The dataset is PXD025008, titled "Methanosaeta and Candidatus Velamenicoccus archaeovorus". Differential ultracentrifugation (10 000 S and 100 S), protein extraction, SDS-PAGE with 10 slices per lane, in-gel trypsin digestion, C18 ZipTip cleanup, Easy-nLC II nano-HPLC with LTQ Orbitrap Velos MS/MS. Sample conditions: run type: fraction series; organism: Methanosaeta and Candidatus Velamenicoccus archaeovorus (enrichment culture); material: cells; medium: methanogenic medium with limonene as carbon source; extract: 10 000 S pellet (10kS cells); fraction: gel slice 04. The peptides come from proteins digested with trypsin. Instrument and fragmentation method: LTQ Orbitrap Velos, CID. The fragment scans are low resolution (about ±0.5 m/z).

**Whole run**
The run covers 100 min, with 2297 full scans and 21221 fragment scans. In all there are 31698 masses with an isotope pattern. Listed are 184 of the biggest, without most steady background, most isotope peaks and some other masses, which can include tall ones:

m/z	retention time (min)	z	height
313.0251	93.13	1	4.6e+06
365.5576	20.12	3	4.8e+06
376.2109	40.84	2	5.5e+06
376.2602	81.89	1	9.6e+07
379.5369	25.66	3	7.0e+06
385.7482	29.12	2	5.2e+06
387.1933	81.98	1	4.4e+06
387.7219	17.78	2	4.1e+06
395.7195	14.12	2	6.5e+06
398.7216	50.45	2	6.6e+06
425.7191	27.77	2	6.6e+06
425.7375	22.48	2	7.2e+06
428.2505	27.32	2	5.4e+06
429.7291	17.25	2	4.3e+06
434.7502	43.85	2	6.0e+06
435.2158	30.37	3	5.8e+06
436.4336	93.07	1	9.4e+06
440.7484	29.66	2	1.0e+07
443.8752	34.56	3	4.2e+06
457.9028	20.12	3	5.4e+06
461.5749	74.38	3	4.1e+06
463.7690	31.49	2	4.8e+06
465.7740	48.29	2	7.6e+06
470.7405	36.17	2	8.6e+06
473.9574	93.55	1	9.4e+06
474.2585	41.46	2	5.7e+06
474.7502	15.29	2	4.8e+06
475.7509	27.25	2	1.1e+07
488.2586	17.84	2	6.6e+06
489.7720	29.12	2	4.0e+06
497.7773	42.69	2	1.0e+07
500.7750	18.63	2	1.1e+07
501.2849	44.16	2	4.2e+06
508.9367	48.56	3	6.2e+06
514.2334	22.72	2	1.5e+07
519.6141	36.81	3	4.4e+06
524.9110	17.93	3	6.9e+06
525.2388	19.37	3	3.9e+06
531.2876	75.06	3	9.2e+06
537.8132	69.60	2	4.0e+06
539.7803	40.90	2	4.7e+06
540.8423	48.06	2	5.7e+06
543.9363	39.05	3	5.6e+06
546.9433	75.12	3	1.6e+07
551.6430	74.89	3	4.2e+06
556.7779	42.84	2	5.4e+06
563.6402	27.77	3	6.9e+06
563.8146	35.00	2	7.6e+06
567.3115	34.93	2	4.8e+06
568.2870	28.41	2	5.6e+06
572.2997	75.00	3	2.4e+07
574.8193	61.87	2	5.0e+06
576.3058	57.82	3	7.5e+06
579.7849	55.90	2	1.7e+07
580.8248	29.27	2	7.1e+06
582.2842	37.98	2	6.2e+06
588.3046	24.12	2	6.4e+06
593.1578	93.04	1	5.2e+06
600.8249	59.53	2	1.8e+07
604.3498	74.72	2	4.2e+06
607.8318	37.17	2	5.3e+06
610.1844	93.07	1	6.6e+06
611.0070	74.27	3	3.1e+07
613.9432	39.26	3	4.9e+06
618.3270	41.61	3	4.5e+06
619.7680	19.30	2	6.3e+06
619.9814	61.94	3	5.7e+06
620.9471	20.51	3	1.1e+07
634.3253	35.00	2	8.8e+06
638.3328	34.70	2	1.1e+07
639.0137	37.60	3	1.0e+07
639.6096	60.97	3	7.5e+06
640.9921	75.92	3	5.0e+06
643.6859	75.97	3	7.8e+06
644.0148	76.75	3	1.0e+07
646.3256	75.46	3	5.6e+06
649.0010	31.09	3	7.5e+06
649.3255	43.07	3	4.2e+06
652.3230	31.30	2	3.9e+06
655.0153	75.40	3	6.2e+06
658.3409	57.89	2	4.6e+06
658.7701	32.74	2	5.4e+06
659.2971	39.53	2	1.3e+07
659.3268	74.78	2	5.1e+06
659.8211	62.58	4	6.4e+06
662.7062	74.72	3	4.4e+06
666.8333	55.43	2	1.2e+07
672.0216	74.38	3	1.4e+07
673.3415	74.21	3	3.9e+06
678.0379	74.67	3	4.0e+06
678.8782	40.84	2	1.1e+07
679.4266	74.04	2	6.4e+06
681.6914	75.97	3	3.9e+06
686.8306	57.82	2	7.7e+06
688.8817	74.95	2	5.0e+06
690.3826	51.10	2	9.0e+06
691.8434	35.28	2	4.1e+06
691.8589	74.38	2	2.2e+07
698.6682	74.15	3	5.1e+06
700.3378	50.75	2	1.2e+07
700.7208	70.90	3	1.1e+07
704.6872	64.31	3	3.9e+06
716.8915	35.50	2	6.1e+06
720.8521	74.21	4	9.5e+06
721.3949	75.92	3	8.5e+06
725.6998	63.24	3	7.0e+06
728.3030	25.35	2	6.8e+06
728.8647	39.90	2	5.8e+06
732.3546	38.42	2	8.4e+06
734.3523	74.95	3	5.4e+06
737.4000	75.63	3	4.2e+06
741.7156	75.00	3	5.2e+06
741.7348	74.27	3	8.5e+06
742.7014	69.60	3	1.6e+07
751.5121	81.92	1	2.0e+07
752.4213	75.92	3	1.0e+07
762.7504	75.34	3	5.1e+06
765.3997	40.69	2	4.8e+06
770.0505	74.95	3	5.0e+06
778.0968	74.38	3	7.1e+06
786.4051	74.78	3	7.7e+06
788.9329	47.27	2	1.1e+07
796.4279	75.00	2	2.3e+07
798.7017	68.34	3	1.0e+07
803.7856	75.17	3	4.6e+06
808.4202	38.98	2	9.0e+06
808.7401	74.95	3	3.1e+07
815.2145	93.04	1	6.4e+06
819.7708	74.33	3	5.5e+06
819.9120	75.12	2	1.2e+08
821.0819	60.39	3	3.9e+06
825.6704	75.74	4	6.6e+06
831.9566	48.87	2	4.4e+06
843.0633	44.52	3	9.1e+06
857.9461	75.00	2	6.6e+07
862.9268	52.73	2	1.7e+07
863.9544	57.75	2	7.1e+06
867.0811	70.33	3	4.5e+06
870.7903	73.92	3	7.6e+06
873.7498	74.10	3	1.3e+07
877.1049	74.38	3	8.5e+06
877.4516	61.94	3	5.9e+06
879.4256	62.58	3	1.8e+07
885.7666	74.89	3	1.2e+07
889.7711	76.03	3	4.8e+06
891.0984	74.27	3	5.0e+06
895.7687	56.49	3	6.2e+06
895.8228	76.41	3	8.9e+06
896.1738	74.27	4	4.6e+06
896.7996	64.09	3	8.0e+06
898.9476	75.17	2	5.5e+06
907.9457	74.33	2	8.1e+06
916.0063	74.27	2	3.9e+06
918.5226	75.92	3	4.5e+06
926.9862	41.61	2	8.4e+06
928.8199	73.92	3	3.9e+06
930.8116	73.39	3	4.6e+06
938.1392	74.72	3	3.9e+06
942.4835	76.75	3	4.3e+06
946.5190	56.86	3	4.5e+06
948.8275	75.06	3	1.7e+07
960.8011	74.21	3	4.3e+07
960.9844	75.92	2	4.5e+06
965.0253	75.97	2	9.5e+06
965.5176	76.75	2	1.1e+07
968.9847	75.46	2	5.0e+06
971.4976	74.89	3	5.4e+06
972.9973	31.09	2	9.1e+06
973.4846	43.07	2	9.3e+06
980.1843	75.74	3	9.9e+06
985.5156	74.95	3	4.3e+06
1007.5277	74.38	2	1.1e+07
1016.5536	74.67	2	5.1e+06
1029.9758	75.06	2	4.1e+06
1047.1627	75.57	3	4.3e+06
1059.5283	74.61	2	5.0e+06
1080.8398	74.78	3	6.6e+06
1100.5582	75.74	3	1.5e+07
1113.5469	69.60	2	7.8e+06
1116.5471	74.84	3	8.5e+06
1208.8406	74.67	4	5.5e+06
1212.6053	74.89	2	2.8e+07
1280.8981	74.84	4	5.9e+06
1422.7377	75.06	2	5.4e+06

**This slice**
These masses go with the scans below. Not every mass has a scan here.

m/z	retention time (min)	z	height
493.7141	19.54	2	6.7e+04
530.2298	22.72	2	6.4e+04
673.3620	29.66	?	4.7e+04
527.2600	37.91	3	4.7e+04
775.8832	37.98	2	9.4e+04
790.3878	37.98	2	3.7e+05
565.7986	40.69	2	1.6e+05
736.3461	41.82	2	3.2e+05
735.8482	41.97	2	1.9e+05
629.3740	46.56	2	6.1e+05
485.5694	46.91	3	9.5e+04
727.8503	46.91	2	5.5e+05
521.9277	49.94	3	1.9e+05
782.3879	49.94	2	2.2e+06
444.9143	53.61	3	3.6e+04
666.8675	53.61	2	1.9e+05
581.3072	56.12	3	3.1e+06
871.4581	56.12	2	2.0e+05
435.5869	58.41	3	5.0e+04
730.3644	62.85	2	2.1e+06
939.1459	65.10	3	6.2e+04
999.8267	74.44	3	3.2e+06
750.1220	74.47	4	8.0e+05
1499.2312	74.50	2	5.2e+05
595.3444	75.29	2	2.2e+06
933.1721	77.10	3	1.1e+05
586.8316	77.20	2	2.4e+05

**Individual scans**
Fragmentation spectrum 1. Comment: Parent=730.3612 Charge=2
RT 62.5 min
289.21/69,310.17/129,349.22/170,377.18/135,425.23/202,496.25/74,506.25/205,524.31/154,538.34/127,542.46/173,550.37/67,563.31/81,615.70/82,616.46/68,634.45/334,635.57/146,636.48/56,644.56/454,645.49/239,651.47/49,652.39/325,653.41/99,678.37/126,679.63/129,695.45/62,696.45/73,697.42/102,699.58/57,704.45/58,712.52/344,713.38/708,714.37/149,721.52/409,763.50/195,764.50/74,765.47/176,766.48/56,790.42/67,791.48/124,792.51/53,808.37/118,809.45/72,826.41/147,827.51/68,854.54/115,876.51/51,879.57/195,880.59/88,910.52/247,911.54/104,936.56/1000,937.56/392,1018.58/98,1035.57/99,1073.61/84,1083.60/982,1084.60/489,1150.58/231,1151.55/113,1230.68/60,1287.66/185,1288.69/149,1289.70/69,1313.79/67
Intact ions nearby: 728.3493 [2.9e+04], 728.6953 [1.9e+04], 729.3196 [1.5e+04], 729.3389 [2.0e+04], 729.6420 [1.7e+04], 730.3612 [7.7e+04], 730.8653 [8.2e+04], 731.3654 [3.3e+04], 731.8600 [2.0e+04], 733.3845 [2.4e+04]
Peak assignments: 634.45 is y6, 763.50 is y7 +E, 910.52 is y8 +F, 1073.61 is y9 +Y, 550.37 is b5, 697.42 is b6 +F, 826.41 is b7 +E, 1313.79 is b12, 808.37 is b7-H2O, 721.52 is prec-H2O++, 635.57 is y6 isotope, 764.50 is y7 isotope, 809.45 is b7-H2O isotope, 827.51 is b7 isotope, 911.54 is y8 isotope
Likeliest peptide: AVTDYFEPGSVFK 99%

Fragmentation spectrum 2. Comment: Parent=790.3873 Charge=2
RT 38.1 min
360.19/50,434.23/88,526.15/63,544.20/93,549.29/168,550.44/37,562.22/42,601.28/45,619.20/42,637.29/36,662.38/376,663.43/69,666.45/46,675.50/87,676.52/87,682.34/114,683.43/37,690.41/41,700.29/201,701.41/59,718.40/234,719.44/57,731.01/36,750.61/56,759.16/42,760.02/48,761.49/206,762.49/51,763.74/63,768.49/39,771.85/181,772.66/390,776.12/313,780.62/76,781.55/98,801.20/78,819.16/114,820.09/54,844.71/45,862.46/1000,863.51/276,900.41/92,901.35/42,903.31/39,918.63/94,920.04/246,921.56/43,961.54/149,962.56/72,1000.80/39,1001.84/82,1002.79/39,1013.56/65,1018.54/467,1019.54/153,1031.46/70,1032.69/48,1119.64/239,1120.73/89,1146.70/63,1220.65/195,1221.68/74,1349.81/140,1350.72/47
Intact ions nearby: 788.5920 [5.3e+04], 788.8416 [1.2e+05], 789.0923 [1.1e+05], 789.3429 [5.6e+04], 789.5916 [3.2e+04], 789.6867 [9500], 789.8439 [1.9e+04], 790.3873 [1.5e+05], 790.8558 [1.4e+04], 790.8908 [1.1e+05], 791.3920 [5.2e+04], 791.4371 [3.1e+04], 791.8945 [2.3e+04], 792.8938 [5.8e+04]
Peak assignments: 434.23 is y4, 549.29 is y5 +D, 662.38 is y6 +L, 761.49 is y7 +V, 862.46 is y8 +T, 961.54 is y9 +V, 1018.54 is y10 +G, 1119.64 is y11 +T, 1220.65 is y12 +T, 1349.81 is y13 +E, 675.50 is y13++, 360.19 is b3 +TEE, 562.22 is b5 +TT, 619.20 is b6 +G, 718.40 is b7 +V, 1031.46 is b10 +TVL, 1146.70 is b11 +D, 544.20 is b5-H2O, 601.28 is b6-H2O, 700.29 is b7-H2O, 900.41 is b9-H2O, 1013.56 is b10-H2O, 690.41 is a7, 781.55 is prec-H2O++, 550.44 is y5 isotope, 663.43 is y6 isotope, 701.41 is b7-H2O isotope, 719.44 is b7 isotope, 762.49 is y7 isotope, 863.51 is y8 isotope, 901.35 is b9-H2O isotope, 962.56 is y9 isotope, 1019.54 is y10 isotope, 1120.73 is y11 isotope, 1221.68 is y12 isotope, 1350.72 is y13 isotope
Likeliest peptide: TEETTGVTVLDSAEK 99%

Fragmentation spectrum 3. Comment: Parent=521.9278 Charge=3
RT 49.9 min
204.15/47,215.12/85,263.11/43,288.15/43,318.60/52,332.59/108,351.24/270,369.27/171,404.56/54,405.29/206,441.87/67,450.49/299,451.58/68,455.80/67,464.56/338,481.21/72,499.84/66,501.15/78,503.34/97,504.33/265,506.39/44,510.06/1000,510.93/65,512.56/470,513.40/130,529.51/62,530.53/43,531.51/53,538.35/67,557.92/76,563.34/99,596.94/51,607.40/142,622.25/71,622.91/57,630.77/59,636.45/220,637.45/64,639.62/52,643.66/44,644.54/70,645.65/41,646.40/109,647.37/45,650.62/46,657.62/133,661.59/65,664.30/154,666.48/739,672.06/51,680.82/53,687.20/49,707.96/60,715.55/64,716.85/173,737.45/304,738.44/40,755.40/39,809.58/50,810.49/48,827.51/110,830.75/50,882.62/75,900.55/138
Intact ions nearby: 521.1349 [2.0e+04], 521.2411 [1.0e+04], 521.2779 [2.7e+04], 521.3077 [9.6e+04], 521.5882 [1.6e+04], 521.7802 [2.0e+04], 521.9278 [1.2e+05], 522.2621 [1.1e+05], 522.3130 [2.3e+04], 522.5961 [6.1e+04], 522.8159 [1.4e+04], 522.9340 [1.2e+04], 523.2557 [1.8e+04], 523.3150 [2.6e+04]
Peak assignments: 204.15 is y2 +GK, 351.24 is y3 +F, 450.49 is y4 +V, 636.45 is y6 +DA, 737.45 is y7 +T, 369.27 is y7++, 900.55 is y8 +Y, 215.12 is b2 +LT, 563.34 is b5 +ANY, 664.30 is b6 +T, 827.51 is b7 +Y, 464.56 is b8++ +T, 607.40 is b11++ +DAV, 503.34 is y5-H2O, 504.33 is y5-NH3, 666.48 is y12-H2O++, 646.40 is b6-H2O, 405.29 is b7-H2O++, 451.58 is y4 isotope, 637.45 is y6 isotope, 738.44 is y7 isotope
Likeliest peptide: LTANYTYTDAVFGK 99%

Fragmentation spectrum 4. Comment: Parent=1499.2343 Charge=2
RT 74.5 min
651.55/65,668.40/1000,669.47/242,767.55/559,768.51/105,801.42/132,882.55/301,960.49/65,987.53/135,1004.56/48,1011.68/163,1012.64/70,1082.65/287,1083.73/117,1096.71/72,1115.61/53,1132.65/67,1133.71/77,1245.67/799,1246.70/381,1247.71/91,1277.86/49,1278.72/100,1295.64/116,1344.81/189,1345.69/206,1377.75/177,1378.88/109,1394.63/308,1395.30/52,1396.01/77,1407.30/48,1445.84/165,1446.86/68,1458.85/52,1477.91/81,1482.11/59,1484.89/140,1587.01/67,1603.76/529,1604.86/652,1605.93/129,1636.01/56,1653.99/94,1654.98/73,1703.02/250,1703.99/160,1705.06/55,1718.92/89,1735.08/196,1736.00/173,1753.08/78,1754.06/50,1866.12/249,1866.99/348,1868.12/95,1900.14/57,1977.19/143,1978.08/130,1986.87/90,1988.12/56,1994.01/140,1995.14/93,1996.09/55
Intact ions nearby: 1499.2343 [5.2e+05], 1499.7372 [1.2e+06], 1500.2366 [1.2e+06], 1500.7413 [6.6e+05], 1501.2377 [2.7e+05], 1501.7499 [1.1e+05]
Peak assignments: 668.40 is y6, 767.55 is y7 +V, 882.55 is y8 +D, 1011.68 is y9 +E, 1082.65 is y10 +A, 1245.67 is y11 +Y, 1344.81 is y12 +V, 1445.84 is y13 +T, 1603.76 is y15 +TG, 1703.02 is y16 +V, 1866.12 is y17 +Y, 1994.01 is y18 +Q, 1407.30 is y25++, 1004.56 is b9, 1132.65 is b10 +Q, 1295.64 is b11 +Y, 1394.63 is b12 +V, 1653.99 is b15 +TGT, 1753.08 is b16 +V, 1986.87 is b18 +YA, 651.55 is y6-NH3, 1484.89 is y14-H2O, 1587.01 is y15-NH3, 1977.19 is y18-NH3, 801.42 is b8-NH3, 987.53 is b9-NH3, 1115.61 is b10-NH3, 1277.86 is b11-H2O, 1278.72 is b11-NH3, 1377.75 is b12-NH3, 1477.91 is b13-H2O, 1636.01 is b15-H2O, 1735.08 is b16-H2O, 669.47 is y6 isotope, 768.51 is y7 isotope, 1012.64 is y9 isotope, 1083.73 is y10 isotope, 1246.70 is y11 isotope, 1378.88 is b12-NH3 isotope, 1446.86 is y13 isotope, 1604.86 is y15 isotope, 1654.98 is b15 isotope, 1703.99 is y16 isotope, 1754.06 is b16 isotope, 1866.99 is y17 isotope, 1978.08 is y18-NH3 isotope, 1995.14 is y18 isotope
Likeliest peptide: LANEGGIYWQYVTGTVYAEDVPGPLER 99%

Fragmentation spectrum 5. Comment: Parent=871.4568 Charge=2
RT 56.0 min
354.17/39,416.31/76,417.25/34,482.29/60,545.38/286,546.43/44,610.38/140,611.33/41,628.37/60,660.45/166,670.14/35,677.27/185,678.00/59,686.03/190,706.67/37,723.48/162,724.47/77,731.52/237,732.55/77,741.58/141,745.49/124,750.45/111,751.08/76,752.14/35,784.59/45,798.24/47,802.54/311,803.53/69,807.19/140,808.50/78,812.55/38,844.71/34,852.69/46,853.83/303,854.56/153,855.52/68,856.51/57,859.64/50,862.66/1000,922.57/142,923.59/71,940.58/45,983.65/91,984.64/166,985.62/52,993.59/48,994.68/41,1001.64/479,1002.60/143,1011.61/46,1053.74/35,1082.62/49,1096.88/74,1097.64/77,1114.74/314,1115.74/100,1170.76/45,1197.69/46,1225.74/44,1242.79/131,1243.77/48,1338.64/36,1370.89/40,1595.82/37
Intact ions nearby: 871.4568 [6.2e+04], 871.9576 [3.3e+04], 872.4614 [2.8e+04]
Peak assignments: 416.31 is y3 +LRK, 545.38 is y4 +E, 660.45 is y5 +D, 731.52 is y6 +A, 802.54 is y7 +A, 1001.64 is y9 +QA, 1114.74 is y10 +I, 1242.79 is y11 +Q, 1370.89 is y12 +Q, 686.03 is y12++, 750.45 is y13++ +E, 807.19 is y14++ +L, 628.37 is b5, 940.58 is b8 +IQA, 1011.61 is b9 +A, 1082.62 is b10 +A, 1197.69 is b11 +D, 1595.82 is b14 +ELR, 784.59 is y7-H2O, 984.64 is y9-NH3, 1097.64 is y10-NH3, 1225.74 is y11-NH3, 354.17 is b3-H2O, 482.29 is b4-H2O, 610.38 is b5-H2O, 723.48 is b6-H2O, 922.57 is b8-H2O, 993.59 is b9-H2O, 741.58 is b6 or y13-H2O++, 983.65 is y9-H2O or a9, 862.66 is prec-H2O++, 546.43 is y4 isotope, 732.55 is y6 isotope, 803.53 is y7 isotope, 985.62 is y9-NH3 isotope, 1002.60 is y9 isotope, 1115.74 is y10 isotope, 1243.77 is y11 isotope
Likeliest peptide: ELEQQIQAAADELRK 99%

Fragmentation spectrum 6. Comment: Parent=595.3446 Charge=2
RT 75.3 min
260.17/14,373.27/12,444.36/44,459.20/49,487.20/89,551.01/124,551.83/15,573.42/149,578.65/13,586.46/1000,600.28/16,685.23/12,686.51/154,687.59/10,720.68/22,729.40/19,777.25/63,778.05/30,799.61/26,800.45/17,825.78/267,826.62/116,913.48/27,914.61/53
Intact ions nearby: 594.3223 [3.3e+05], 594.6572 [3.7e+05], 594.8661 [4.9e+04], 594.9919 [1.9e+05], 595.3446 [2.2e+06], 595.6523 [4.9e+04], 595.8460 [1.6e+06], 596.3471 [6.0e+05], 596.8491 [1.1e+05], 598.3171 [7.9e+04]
Peak assignments: 444.36 is y4, 573.42 is y5 +E, 686.51 is y6 +L, 799.61 is y7 +L, 914.61 is y8 +D, 487.20 is b4-NH3, 729.40 is b6-NH3, 913.48 is b8-NH3, 586.46 is prec-H2O++, 687.59 is y6 isotope
Likeliest peptide: QFDLLEAILK 99%

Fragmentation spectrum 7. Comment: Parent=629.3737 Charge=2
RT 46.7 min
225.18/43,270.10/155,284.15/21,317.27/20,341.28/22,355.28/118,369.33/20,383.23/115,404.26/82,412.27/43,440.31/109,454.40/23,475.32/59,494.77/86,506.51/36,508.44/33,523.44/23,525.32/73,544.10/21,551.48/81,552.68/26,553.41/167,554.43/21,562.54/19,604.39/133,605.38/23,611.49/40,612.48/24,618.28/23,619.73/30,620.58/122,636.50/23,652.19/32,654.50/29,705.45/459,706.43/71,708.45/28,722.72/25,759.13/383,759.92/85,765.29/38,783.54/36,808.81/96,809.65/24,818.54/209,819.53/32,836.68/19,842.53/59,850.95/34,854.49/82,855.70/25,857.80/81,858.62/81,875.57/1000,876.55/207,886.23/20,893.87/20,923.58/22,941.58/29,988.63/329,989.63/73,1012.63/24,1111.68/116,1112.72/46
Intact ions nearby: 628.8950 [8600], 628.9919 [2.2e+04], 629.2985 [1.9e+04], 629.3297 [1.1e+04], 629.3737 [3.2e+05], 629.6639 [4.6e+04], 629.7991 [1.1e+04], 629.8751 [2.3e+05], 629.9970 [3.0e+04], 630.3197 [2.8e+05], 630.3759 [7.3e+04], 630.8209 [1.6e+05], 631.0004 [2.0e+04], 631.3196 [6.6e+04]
Peak assignments: 317.27 is y3 +AVK, 404.26 is y4 +S, 475.32 is y5 +A, 604.39 is y6 +E, 705.45 is y7 +T, 818.54 is y8 +I, 875.57 is y9 +G, 988.63 is y10 +I, 494.77 is y10++, 551.48 is y11++ +I, 270.10 is b3 +VGI, 383.23 is b4 +I, 440.31 is b5 +G, 553.41 is b6 +I, 654.50 is b7 +T, 783.54 is b8 +E, 854.49 is b9 +A, 941.58 is b10 +S, 1012.63 is b11 +A, 1111.68 is b12 +V, 636.50 is b7-H2O, 923.58 is b10-H2O, 355.28 is a4, 412.27 is a5, 620.58 is prec-H2O++, 554.43 is b6 isotope, 605.38 is y6 isotope, 706.43 is y7 isotope, 819.53 is y8 isotope, 876.55 is y9 isotope, 989.63 is y10 isotope, 1112.72 is b12 isotope
Likeliest peptide: VGIIGITEASAVK 99%

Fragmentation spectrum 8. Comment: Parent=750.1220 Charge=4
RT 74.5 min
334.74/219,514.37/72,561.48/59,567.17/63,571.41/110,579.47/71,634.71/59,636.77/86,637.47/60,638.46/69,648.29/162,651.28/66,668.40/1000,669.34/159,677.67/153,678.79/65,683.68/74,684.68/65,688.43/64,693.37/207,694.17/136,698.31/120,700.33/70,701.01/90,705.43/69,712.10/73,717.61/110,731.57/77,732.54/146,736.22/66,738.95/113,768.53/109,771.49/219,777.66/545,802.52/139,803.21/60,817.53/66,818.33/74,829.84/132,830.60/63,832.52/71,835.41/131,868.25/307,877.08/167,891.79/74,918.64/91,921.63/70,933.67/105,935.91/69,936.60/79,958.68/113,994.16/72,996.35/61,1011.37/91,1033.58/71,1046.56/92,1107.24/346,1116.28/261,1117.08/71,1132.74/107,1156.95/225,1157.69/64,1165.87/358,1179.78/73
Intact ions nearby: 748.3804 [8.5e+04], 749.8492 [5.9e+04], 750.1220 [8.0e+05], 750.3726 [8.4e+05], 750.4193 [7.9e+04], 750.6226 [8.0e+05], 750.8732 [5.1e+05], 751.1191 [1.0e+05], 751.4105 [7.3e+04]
The same neutral mass as scan 4, in a different charge state and at about the same time. Recurring here: scan 4's b10, y6 and y9.
Peak assignments: 514.37 is y4, 571.41 is y5 +G, 668.40 is y6 +P, 334.74 is y6++, 1011.37 is y9 +EDV, 802.52 is y15++, 933.67 is y17++ +YV, 818.33 is b8, 1132.74 is b10 +WQ, 877.08 is b16++, 958.68 is b17++ +Y, 994.16 is b18++ +A, 1116.28 is b20++ +ED, 1165.87 is b21++ +V, 868.25 is b16-H2O++, 1107.24 is b20-H2O++, 669.34 is y6 isotope
Likeliest peptide: LANEGGIYWQYVTGTVYAEDVPGPLER 90%

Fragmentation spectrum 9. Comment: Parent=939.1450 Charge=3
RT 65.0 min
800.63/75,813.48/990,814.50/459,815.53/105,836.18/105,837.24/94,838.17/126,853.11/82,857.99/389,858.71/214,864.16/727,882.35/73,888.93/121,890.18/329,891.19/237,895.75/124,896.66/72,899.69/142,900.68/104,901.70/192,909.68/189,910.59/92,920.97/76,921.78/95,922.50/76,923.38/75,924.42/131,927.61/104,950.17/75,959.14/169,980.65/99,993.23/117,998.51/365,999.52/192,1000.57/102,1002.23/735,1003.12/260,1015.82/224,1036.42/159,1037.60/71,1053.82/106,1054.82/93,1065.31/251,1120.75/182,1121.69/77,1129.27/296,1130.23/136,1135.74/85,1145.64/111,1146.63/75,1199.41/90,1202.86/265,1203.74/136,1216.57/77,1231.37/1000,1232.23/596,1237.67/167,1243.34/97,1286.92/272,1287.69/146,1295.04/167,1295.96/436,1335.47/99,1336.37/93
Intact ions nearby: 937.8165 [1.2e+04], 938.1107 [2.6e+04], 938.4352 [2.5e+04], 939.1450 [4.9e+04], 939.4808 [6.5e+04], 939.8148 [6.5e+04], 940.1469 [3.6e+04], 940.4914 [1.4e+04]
Peak assignments: 813.48 is y8, 998.51 is y10 +GQ, 1145.64 is y11 +F, 1216.57 is y12 +A, 890.18 is y17++, 959.14 is y18++ +H, 1015.82 is y19++ +L, 1065.31 is y20++ +V, 1129.27 is y21++ +Q, 1202.86 is y22++ +F, 1231.37 is y23++ +G, 1295.04 is y24++ +Q, 864.16 is y24+++, 800.63 is b14++, 836.18 is b15++ +A, 909.68 is b16++ +F, 1002.23 is b18++ +GQ, 1243.34 is b23++, 1335.47 is b25++ +AI, 950.17 is y18-H2O++, 814.50 is y8 isotope, 999.52 is y10 isotope, 1146.63 is y11 isotope
Likeliest peptide: ILQGFQVLHPM(ox)GFDAFGQPAENAAIK 99%

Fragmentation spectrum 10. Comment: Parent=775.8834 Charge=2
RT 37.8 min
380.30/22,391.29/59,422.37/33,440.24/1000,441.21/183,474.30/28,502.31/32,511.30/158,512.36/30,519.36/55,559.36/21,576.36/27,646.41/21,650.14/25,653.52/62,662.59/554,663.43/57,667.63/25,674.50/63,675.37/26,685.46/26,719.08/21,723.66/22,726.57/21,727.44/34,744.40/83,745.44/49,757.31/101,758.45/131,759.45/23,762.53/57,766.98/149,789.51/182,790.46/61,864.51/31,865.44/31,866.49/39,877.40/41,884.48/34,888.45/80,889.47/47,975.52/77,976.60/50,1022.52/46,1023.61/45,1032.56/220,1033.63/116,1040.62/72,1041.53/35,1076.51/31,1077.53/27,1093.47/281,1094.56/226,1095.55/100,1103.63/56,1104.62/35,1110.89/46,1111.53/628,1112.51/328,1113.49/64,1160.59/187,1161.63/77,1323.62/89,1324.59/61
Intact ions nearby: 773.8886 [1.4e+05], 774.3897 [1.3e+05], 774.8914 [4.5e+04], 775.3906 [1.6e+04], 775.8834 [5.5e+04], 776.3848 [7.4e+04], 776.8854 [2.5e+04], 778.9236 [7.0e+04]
Peak assignments: 440.24 is y4, 511.30 is y5 +A, 674.50 is y6 +Y, 789.51 is y7 +D, 888.45 is y8 +V, 975.52 is y9 +S, 1032.56 is y10 +G, 1103.63 is y11 +A, 1160.59 is y12 +G, 1323.62 is y13 +Y, 662.59 is y13++, 391.29 is b3 +NIY, 519.36 is b5 +GA, 576.36 is b6 +G, 762.53 is b8 +SV, 877.40 is b9 +D, 1040.62 is b10 +Y, 1111.53 is b11 +A, 422.37 is y4-H2O, 502.31 is b5-NH3, 559.36 is b6-NH3, 646.41 is b7-NH3, 744.40 is b8-H2O, 1022.52 is b10-H2O, 1093.47 is b11-H2O, 766.98 is prec-H2O++, 441.21 is y4 isotope, 512.36 is y5 isotope, 675.37 is y6 isotope, 790.46 is y7 isotope, 889.47 is y8 isotope, 976.60 is y9 isotope, 1033.63 is y10 isotope, 1041.53 is b10 isotope, 1094.56 is b11-H2O isotope, 1104.62 is y11 isotope, 1112.51 is b11 isotope, 1161.63 is y12 isotope, 1324.59 is y13 isotope
Likeliest peptide: NIYGAGSVDYAPPAR 99%

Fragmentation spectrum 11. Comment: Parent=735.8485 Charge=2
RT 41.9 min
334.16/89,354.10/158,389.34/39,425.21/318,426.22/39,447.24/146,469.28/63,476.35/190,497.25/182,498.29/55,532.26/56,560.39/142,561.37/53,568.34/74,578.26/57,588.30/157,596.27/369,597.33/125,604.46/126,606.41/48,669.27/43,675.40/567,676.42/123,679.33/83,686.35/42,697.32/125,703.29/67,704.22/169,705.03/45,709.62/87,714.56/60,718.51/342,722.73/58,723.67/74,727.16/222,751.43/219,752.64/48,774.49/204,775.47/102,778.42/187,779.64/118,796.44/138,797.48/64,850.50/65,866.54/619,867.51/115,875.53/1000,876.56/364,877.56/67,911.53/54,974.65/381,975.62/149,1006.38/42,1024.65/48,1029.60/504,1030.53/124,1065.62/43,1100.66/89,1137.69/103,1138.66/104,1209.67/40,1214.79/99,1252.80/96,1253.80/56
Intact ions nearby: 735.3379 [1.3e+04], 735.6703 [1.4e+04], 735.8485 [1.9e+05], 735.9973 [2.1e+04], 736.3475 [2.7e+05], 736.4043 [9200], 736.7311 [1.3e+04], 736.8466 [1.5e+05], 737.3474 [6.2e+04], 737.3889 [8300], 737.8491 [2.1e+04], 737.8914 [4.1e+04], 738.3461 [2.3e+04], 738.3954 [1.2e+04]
Peak assignments: 447.24 is y4, 560.39 is y5 +L, 675.40 is y6 +D, 774.49 is y7 +V, 875.53 is y8 +T, 974.65 is y9 +V, 1137.69 is y10 +Y, 1252.80 is y11 +D, 334.16 is b3 +M(ox)AD, 497.25 is b4 +Y, 596.27 is b5 +V, 697.32 is b6 +T, 796.44 is b7 +V, 911.53 is b8 +D, 1024.65 is b9 +L, 1138.66 is b10 +N, 1209.67 is b11 +A, 578.26 is b5-H2O, 679.33 is b6-H2O, 778.42 is b7-H2O, 469.28 is a4, 568.34 is a5, 669.27 is a6, 727.16 is prec-H2O++, 498.29 is b4 isotope, 561.37 is y5 isotope, 597.33 is b5 isotope, 676.42 is y6 isotope, 775.47 is y7 isotope, 797.48 is b7 isotope, 876.56 is y8 isotope, 975.62 is y9 isotope, 1253.80 is y11 isotope
Likeliest peptide: M(ox)ADYVTVDLNASR 99%

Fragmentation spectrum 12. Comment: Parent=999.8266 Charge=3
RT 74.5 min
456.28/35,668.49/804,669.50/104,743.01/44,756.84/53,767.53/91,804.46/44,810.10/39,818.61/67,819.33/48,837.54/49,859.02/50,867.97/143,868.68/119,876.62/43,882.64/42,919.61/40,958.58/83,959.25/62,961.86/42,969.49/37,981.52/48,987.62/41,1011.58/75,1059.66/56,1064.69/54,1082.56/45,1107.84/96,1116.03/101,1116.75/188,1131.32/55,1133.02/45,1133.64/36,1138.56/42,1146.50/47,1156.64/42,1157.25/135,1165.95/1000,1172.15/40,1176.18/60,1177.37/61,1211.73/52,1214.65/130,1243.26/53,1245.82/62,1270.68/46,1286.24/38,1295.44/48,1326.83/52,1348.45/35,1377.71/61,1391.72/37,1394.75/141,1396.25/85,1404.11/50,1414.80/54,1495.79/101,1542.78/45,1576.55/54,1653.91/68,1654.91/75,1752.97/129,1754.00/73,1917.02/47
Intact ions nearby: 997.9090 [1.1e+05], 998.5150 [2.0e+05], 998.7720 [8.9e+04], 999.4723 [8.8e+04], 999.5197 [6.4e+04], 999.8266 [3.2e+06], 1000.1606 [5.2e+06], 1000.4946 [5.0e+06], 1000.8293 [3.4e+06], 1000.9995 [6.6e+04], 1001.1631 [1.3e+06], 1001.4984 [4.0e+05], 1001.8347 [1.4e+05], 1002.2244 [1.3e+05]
The same neutral mass as scan 8, at another charge and at about the same time. Shared peaks include scan 8's b17++, b20++, b21++, y6 and y9.
Peak assignments: 668.49 is y6, 767.53 is y7 +V, 882.64 is y8 +D, 1011.58 is y9 +E, 1082.56 is y10 +A, 1245.82 is y11 +Y, 1172.15 is y20++, 1394.75 is b12, 1495.79 is b13 +T, 1653.91 is b15 +GT, 1752.97 is b16 +V, 958.58 is b17++ +Y, 1116.03 is b20++ +AED, 1165.95 is b21++ +V, 1064.69 is y10-H2O, 1326.83 is y12-H2O, 743.01 is y14-H2O++, 987.62 is b9-NH3, 1377.71 is b12-NH3, 867.97 is b16-H2O++, 1156.64 is b21-H2O++, 669.50 is y6 isotope, 1654.91 is b15 isotope, 1754.00 is b16 isotope
Likeliest peptide: LANEGGIYWQYVTGTVYAEDVPGPLER 99%

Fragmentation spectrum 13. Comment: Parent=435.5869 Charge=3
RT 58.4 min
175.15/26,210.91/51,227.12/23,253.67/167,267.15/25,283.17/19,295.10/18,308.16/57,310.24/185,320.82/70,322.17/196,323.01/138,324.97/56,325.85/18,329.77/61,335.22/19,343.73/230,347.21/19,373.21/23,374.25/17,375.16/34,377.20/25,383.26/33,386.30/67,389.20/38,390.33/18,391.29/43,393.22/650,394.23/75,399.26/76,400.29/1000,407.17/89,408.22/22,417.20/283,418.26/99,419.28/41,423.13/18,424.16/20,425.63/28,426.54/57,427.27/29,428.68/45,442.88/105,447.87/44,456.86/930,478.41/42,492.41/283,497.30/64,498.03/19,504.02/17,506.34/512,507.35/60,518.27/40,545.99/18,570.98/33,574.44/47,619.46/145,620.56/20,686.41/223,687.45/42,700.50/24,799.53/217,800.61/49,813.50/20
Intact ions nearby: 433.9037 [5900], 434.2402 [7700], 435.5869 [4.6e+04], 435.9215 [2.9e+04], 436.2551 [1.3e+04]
Peak assignments: 175.15 is y1 +R, 322.17 is y2 +F, 393.22 is y3 +A, 506.34 is y4 +L, 253.67 is y4++, 619.46 is y5 +L, 310.24 is y5++, 518.27 is b4, 308.16 is b5++ +P, 686.41 is b6 +A, 343.73 is b6++, 799.53 is b7 +L, 400.29 is b7++, 456.86 is b8++ +L, 492.41 is b9++ +A, 507.35 is y4 isotope, 620.56 is y5 isotope, 687.45 is b6 isotope, 800.61 is b7 isotope
Likeliest peptide: VRDFPALLAFR 99%

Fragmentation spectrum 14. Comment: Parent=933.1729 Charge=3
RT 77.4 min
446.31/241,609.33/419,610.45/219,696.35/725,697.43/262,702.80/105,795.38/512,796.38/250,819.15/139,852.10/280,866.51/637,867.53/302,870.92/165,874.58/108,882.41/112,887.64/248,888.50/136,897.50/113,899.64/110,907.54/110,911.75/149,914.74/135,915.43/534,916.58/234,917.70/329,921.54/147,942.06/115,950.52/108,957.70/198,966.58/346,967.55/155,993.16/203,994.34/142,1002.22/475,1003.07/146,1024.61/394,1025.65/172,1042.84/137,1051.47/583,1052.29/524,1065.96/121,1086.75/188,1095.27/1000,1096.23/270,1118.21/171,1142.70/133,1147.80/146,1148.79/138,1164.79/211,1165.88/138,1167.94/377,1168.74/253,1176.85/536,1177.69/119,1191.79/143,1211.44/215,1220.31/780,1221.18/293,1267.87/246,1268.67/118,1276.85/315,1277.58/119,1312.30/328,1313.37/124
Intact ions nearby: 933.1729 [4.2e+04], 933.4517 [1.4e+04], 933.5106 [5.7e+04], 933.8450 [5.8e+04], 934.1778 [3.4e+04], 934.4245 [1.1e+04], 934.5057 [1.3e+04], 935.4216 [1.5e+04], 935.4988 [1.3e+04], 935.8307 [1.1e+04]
Peak assignments: 446.31 is y4, 609.33 is y5 +Y, 696.35 is y6 +S, 795.38 is y7 +V, 866.51 is y8 +A, 1024.61 is y10 +SA, 852.10 is b17++, 887.64 is b18++ +A, 966.58 is b20++ +SA, 1002.22 is b21++ +A, 1051.47 is b22++ +V, 1095.27 is b23++ +S, 1176.85 is b24++ +Y, 1220.31 is b25++ +S, 1276.85 is b26++ +I, 1312.30 is b27++ +A, 957.70 is b20-H2O++, 993.16 is b21-H2O++, 1267.87 is b26-H2O++, 610.45 is y5 isotope, 697.43 is y6 isotope, 796.38 is y7 isotope, 867.53 is y8 isotope, 1025.65 is y10 isotope
Likeliest peptide: ILDAAHLIAASDLVVEAASAAVSYSIAR 90%

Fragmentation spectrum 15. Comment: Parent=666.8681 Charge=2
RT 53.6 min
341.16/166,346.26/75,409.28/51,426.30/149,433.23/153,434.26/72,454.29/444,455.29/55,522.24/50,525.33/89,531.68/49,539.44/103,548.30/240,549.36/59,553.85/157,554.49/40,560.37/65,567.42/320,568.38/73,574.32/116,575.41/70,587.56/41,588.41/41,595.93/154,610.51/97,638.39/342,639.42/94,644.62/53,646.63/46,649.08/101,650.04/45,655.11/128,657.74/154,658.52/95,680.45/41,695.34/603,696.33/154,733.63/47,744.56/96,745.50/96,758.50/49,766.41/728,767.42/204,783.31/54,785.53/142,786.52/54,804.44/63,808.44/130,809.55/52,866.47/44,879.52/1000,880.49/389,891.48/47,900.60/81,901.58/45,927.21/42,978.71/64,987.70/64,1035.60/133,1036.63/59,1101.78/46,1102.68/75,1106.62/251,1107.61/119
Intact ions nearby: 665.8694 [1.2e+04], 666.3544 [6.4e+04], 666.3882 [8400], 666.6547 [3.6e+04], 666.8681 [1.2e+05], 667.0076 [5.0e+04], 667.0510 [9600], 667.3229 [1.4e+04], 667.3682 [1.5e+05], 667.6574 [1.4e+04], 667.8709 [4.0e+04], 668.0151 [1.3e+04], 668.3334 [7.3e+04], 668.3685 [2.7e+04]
Peak assignments: 346.26 is y3 +GNR, 433.23 is y4 +S, 548.30 is y5 +D, 695.34 is y6 +F, 766.41 is y7 +A, 879.52 is y8 +I, 1035.60 is y10 +GV, 1106.62 is y11 +A, 553.85 is y11++, 454.29 is b5, 567.42 is b6 +I, 638.39 is b7 +A, 785.53 is b8 +F, 900.60 is b9 +D, 987.70 is b10 +S, 426.30 is a5, 539.44 is a6, 610.51 is y12++ or a7, 657.74 is prec-H2O++, 455.29 is b5 isotope, 568.38 is b6 isotope, 639.42 is b7 isotope, 696.33 is y6 isotope, 767.42 is y7 isotope, 786.52 is b8 isotope, 880.49 is y8 isotope, 901.58 is b9 isotope, 1036.63 is y10 isotope, 1107.61 is y11 isotope
Likeliest peptide: ILAGVIAFDSGNR 99%

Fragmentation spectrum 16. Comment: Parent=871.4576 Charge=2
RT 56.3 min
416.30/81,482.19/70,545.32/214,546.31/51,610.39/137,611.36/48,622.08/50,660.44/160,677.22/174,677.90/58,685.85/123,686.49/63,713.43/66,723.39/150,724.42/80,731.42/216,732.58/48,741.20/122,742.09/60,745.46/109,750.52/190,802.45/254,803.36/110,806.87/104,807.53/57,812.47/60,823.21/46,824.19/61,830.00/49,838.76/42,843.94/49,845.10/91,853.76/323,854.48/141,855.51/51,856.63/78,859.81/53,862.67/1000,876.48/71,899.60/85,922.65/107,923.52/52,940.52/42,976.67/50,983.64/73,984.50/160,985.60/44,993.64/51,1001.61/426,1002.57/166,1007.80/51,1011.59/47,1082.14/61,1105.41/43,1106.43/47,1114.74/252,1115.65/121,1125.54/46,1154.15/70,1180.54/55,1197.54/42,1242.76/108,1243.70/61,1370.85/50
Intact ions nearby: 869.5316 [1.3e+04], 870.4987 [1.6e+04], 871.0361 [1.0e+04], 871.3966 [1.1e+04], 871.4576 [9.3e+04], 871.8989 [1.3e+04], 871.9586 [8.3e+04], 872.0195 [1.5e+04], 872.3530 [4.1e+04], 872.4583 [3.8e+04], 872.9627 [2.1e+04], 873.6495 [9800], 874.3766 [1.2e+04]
Same precursor as scan 5 and at about the same time. Shared peaks include scan 5's y7, y9, y10, y11, y12, y12++, y13++ and y14++.
Peak assignments: 416.30 is y3 +LRK, 545.32 is y4 +E, 660.44 is y5 +D, 731.42 is y6 +A, 802.45 is y7 +A, 1001.61 is y9 +QA, 1114.74 is y10 +I, 1242.76 is y11 +Q, 1370.85 is y12 +Q, 685.85 is y12++, 750.52 is y13++ +E, 806.87 is y14++ +L, 940.52 is b8, 1011.59 is b9 +A, 1197.54 is b11 +AD, 984.50 is y9-NH3, 482.19 is b4-H2O, 610.39 is b5-H2O, 723.39 is b6-H2O, 993.64 is b9-H2O, 1180.54 is b11-NH3, 862.67 is prec-H2O++, 546.31 is y4 isotope, 732.58 is y6 isotope, 803.36 is y7 isotope, 985.60 is y9-NH3 isotope, 1002.57 is y9 isotope, 1115.65 is y10 isotope, 1243.70 is y11 isotope
Likeliest peptide: ELEQQIQAAADELRK 99%

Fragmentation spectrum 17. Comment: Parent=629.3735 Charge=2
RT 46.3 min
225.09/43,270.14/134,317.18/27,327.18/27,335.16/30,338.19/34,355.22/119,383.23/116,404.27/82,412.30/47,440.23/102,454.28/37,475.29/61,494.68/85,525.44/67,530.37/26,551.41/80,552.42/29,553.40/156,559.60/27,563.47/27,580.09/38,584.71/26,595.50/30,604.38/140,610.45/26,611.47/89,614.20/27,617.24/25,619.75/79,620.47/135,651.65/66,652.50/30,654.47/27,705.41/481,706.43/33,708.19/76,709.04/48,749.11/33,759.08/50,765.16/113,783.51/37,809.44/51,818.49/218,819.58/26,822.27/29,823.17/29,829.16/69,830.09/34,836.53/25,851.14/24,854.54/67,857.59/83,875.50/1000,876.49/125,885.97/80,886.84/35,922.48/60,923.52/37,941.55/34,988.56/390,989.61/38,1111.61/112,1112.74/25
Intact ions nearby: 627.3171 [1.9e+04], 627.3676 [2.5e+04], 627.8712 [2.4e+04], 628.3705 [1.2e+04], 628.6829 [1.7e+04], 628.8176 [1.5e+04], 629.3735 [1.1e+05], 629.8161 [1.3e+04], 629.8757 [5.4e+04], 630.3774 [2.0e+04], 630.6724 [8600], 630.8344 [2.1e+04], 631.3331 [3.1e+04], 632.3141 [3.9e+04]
The same precursor as scan 7 and at about the same time. The peaks in common include scan 7's y5, y6, y7, y8, y9, y10, y10++ and y11++.
Peak assignments: 317.18 is y3 +AVK, 404.27 is y4 +S, 475.29 is y5 +A, 604.38 is y6 +E, 705.41 is y7 +T, 818.49 is y8 +I, 875.50 is y9 +G, 988.56 is y10 +I, 494.68 is y10++, 551.41 is y11++ +I, 270.14 is b3 +VGI, 383.23 is b4 +I, 440.23 is b5 +G, 553.40 is b6 +I, 654.47 is b7 +T, 783.51 is b8 +E, 854.54 is b9 +A, 941.55 is b10 +S, 1111.61 is b12 +AV, 857.59 is y9-H2O, 836.53 is b9-H2O, 355.22 is a4, 412.30 is a5, 525.44 is a6, 620.47 is prec-H2O++, 706.43 is y7 isotope, 819.58 is y8 isotope, 876.49 is y9 isotope, 989.61 is y10 isotope, 1112.74 is b12 isotope
Likeliest peptide: VGIIGITEASAVK 99%

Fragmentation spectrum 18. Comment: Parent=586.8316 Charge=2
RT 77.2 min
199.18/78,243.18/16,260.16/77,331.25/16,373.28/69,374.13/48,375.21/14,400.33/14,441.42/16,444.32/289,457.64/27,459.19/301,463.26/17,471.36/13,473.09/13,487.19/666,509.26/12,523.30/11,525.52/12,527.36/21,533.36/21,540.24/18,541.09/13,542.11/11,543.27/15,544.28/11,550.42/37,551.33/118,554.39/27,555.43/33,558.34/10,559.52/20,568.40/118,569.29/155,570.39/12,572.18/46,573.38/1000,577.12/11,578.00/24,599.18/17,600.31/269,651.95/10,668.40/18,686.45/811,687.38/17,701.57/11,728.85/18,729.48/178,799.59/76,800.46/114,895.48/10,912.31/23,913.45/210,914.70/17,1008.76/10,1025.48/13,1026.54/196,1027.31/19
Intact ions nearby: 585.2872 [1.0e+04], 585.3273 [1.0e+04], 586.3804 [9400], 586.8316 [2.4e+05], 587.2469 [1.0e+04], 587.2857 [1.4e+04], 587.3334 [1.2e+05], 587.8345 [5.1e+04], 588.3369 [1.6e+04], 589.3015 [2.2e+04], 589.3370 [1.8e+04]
Compared with scan 6, the neutral mass is about 17.03 Da lighter. The peaks in common include scan 6's y4, y5, y6 and y7.
Peak assignments: 260.16 is y2 +LK, 373.28 is y3 +I, 444.32 is y4 +A, 573.38 is y5 +E, 686.45 is y6 +L, 799.59 is y7 +L, 374.13 is b3 +(pyro)-QFD, 487.19 is b4 +L, 600.31 is b5 +L, 729.48 is b6 +E, 800.46 is b7 +A, 913.45 is b8 +I, 1026.54 is b9 +L, 555.43 is y5-H2O, 459.19 is a4, 578.00 is prec-H2O++, 375.21 is b3 isotope, 687.38 is y6 isotope
Likeliest peptide: (pyro)-QFDLLEAILK 99%

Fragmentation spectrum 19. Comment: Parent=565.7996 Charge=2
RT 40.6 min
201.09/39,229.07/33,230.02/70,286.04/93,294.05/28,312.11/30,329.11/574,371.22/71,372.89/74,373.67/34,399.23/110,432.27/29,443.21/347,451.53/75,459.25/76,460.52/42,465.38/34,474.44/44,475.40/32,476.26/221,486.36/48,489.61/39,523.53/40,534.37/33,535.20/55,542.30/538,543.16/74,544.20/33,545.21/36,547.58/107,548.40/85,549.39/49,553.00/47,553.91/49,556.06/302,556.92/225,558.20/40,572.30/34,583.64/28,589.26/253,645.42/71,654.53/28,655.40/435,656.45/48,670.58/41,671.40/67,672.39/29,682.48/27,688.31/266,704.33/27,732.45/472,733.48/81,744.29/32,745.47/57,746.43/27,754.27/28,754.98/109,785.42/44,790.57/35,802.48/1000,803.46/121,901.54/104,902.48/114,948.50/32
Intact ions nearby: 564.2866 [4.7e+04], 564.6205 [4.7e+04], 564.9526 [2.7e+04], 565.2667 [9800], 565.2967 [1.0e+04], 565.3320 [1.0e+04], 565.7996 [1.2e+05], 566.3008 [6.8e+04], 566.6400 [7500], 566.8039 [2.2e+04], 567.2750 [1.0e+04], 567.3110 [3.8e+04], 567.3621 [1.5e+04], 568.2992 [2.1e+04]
Peak assignments: 443.21 is y4, 542.30 is y5 +V, 655.40 is y6 +I, 802.48 is y7 +F, 901.54 is y8 +V, 230.02 is b2 +ND, 476.26 is b4 +VF, 589.26 is b5 +I, 688.31 is b6 +V, 459.25 is b4-NH3, 572.30 is b5-NH3, 671.40 is b6-NH3, 329.11 is b3 or y3, 543.16 is y5 isotope, 656.45 is y6 isotope, 672.39 is b6-NH3 isotope, 803.46 is y7 isotope
Likeliest peptide: NDVFIVNPGR 99%

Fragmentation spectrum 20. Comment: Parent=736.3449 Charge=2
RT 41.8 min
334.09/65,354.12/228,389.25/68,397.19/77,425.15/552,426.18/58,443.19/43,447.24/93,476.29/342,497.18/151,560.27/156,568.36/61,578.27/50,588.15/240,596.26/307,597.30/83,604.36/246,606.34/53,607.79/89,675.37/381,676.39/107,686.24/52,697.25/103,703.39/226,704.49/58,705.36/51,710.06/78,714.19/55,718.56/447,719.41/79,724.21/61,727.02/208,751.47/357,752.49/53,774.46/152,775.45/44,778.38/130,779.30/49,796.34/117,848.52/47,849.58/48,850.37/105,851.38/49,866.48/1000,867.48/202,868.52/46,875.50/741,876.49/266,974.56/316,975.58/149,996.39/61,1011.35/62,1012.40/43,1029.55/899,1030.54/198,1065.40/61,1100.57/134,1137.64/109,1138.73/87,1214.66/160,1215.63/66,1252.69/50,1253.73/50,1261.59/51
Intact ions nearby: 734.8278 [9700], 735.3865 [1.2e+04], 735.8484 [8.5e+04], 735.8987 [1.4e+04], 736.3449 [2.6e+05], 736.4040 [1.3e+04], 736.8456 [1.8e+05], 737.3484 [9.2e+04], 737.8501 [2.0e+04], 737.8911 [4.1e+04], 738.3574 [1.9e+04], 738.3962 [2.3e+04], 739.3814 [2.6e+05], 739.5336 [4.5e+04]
Peak assignments: 447.24 is y4, 560.27 is y5 +L, 675.37 is y6 +D, 774.46 is y7 +V, 875.50 is y8 +T, 974.56 is y9 +V, 1137.64 is y10 +Y, 1252.69 is y11 +D, 334.09 is b3 +M(ox)AD, 497.18 is b4 +Y, 596.26 is b5 +V, 697.25 is b6 +T, 796.34 is b7 +V, 578.27 is b5-H2O, 778.38 is b7-H2O, 568.36 is a5, 727.02 is prec-H2O++, 597.30 is b5 isotope, 676.39 is y6 isotope, 775.45 is y7 isotope, 779.30 is b7-H2O isotope, 876.49 is y8 isotope, 975.58 is y9 isotope, 1138.73 is y10 isotope
Likeliest peptide: M(ox)ADYVTVDLNASR with an M+1 precursor 90%

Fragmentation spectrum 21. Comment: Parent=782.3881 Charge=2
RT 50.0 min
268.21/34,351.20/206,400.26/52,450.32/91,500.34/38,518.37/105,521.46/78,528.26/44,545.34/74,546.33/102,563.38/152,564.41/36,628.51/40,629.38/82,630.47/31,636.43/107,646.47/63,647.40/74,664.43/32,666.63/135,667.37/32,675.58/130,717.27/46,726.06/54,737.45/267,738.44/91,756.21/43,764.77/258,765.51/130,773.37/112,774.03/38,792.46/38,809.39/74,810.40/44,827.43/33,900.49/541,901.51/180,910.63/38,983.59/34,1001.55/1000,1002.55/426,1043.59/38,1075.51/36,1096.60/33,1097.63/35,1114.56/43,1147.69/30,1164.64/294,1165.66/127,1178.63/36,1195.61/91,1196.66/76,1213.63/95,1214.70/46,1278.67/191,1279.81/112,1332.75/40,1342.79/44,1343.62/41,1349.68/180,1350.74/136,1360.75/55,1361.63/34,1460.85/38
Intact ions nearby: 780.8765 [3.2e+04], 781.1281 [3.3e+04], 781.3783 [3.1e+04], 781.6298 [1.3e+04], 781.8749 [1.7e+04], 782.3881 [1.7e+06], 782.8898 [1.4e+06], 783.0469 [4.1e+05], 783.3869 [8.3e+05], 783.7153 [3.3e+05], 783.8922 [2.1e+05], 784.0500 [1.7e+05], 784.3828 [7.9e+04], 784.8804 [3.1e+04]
Same neutral mass as scan 3, in a different charge state and at about the same time. The peaks in common include scan 3's b5, b6, b7, y3, y4, y6, y7 and y8.
Peak assignments: 351.20 is y3 +FGK, 450.32 is y4 +V, 521.46 is y5 +A, 636.43 is y6 +D, 737.45 is y7 +T, 900.49 is y8 +Y, 1001.55 is y9 +T, 1164.64 is y10 +Y, 1278.67 is y11 +N, 1349.68 is y12 +A, 675.58 is y12++, 726.06 is y13++ +T, 400.26 is b4, 563.38 is b5 +Y, 664.43 is b6 +T, 827.43 is b7 +Y, 1043.59 is b9 +TD, 1114.56 is b10 +A, 1213.63 is b11 +V, 1360.75 is b12 +F, 983.59 is y9-H2O, 268.21 is b3-H2O, 545.34 is b5-H2O, 546.33 is b5-NH3, 646.47 is b6-H2O, 647.40 is b6-NH3, 809.39 is b7-H2O, 1096.60 is b10-H2O, 1097.63 is b10-NH3, 1195.61 is b11-H2O, 1342.79 is b12-H2O, 773.37 is prec-H2O++, 564.41 is b5 isotope, 738.44 is y7 isotope, 901.51 is y8 isotope, 1002.55 is y9 isotope, 1165.66 is y10 isotope, 1214.70 is b11 isotope, 1279.81 is y11 isotope, 1350.74 is y12 isotope, 1361.63 is b12 isotope
Likeliest peptide: LTANYTYTDAVFGK 99%

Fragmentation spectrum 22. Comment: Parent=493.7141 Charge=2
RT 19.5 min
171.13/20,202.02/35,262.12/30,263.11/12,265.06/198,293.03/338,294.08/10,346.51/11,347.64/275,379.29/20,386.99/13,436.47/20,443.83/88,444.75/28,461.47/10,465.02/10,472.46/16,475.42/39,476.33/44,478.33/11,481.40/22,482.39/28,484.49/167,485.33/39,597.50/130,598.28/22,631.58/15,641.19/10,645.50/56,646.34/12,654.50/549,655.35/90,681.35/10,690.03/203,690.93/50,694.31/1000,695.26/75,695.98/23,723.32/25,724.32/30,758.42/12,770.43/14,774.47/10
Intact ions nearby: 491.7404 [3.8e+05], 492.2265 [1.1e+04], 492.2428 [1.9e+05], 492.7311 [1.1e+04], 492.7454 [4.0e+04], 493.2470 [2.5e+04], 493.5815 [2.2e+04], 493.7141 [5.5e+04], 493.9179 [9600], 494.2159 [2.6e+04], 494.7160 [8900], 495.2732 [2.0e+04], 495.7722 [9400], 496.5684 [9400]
Peak assignments: 262.12 is y2 +SR, 482.39 is y4 +YG, 597.50 is y5 +D, 694.31 is y6 +P, 347.64 is y6++, 293.03 is b2 +YE, 265.06 is a2, 484.49 is prec-H2O++, 695.26 is y6 isotope
Likeliest peptide: YEPDYGSR 98%

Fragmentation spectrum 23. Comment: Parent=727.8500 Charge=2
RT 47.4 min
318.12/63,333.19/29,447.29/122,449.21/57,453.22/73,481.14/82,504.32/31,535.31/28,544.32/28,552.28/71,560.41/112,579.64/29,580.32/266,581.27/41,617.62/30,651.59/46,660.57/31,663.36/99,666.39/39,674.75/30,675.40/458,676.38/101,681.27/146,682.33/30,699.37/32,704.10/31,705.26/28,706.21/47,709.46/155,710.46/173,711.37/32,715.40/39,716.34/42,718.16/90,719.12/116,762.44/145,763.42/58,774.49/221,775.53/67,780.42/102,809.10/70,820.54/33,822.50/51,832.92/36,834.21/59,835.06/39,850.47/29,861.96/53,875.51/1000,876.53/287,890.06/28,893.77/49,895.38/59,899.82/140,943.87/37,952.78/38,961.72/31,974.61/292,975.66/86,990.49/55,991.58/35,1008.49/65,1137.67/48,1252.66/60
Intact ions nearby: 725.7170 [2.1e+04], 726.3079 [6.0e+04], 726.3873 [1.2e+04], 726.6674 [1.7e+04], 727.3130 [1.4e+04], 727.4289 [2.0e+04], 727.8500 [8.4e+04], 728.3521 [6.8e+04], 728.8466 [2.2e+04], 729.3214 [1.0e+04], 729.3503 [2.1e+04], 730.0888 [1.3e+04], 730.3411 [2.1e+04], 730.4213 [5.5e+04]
Relative to scan 11, the neutral mass is about 16.00 Da lighter. Recurring here: that scan's y4, y5, y6, y7, y8, y9 and y10. Moved by the same mass: that scan's b3 to 318.12, b4 to 481.14, b5 to 580.32, b6 to 681.27, b7 to 780.42.
Peak assignments: 333.19 is y3 +ASR, 447.29 is y4 +N, 560.41 is y5 +L, 675.40 is y6 +D, 774.49 is y7 +V, 875.51 is y8 +T, 974.61 is y9 +V, 1137.67 is y10 +Y, 318.12 is b3 +MAD, 481.14 is b4 +Y, 580.32 is b5 +V, 681.27 is b6 +T, 780.42 is b7 +V, 895.38 is b8 +D, 1008.49 is b9 +L, 663.36 is b6-H2O, 762.44 is b7-H2O, 990.49 is b9-H2O, 453.22 is a4, 552.28 is a5, 719.12 is prec-H2O++, 581.27 is b5 isotope, 676.38 is y6 isotope, 682.33 is b6 isotope, 763.42 is b7-H2O isotope, 775.53 is y7 isotope, 876.53 is y8 isotope, 975.66 is y9 isotope, 991.58 is b9-H2O isotope
Likeliest peptide: MADYVTVDLNASR 99%

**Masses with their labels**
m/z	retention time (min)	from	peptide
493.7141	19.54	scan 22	YEPDYGSR
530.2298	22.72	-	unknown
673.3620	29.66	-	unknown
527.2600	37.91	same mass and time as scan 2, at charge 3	TEETTGVTVLDSAEK
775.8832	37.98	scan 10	NIYGAGSVDYAPPAR
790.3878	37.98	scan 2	TEETTGVTVLDSAEK
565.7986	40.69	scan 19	NDVFIVNPGR
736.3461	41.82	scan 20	M(ox)ADYVTVDLNASR with an M+1 precursor
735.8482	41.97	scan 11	M(ox)ADYVTVDLNASR
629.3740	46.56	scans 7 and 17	VGIIGITEASAVK
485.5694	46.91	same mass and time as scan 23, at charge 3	MADYVTVDLNASR
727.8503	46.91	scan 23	MADYVTVDLNASR
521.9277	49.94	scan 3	LTANYTYTDAVFGK
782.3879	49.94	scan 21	LTANYTYTDAVFGK
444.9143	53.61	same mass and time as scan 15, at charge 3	ILAGVIAFDSGNR
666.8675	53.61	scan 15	ILAGVIAFDSGNR
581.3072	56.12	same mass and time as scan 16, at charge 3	ELEQQIQAAADELRK
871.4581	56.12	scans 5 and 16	ELEQQIQAAADELRK
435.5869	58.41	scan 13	VRDFPALLAFR
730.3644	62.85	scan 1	AVTDYFEPGSVFK
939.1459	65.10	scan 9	ILQGFQVLHPM(ox)GFDAFGQPAENAAIK
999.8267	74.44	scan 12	LANEGGIYWQYVTGTVYAEDVPGPLER
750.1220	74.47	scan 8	LANEGGIYWQYVTGTVYAEDVPGPLER
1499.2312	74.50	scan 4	LANEGGIYWQYVTGTVYAEDVPGPLER
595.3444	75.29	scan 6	QFDLLEAILK
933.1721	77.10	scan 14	ILDAAHLIAASDLVVEAASAAVSYSIAR
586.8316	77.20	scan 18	(pyro)-QFDLLEAILK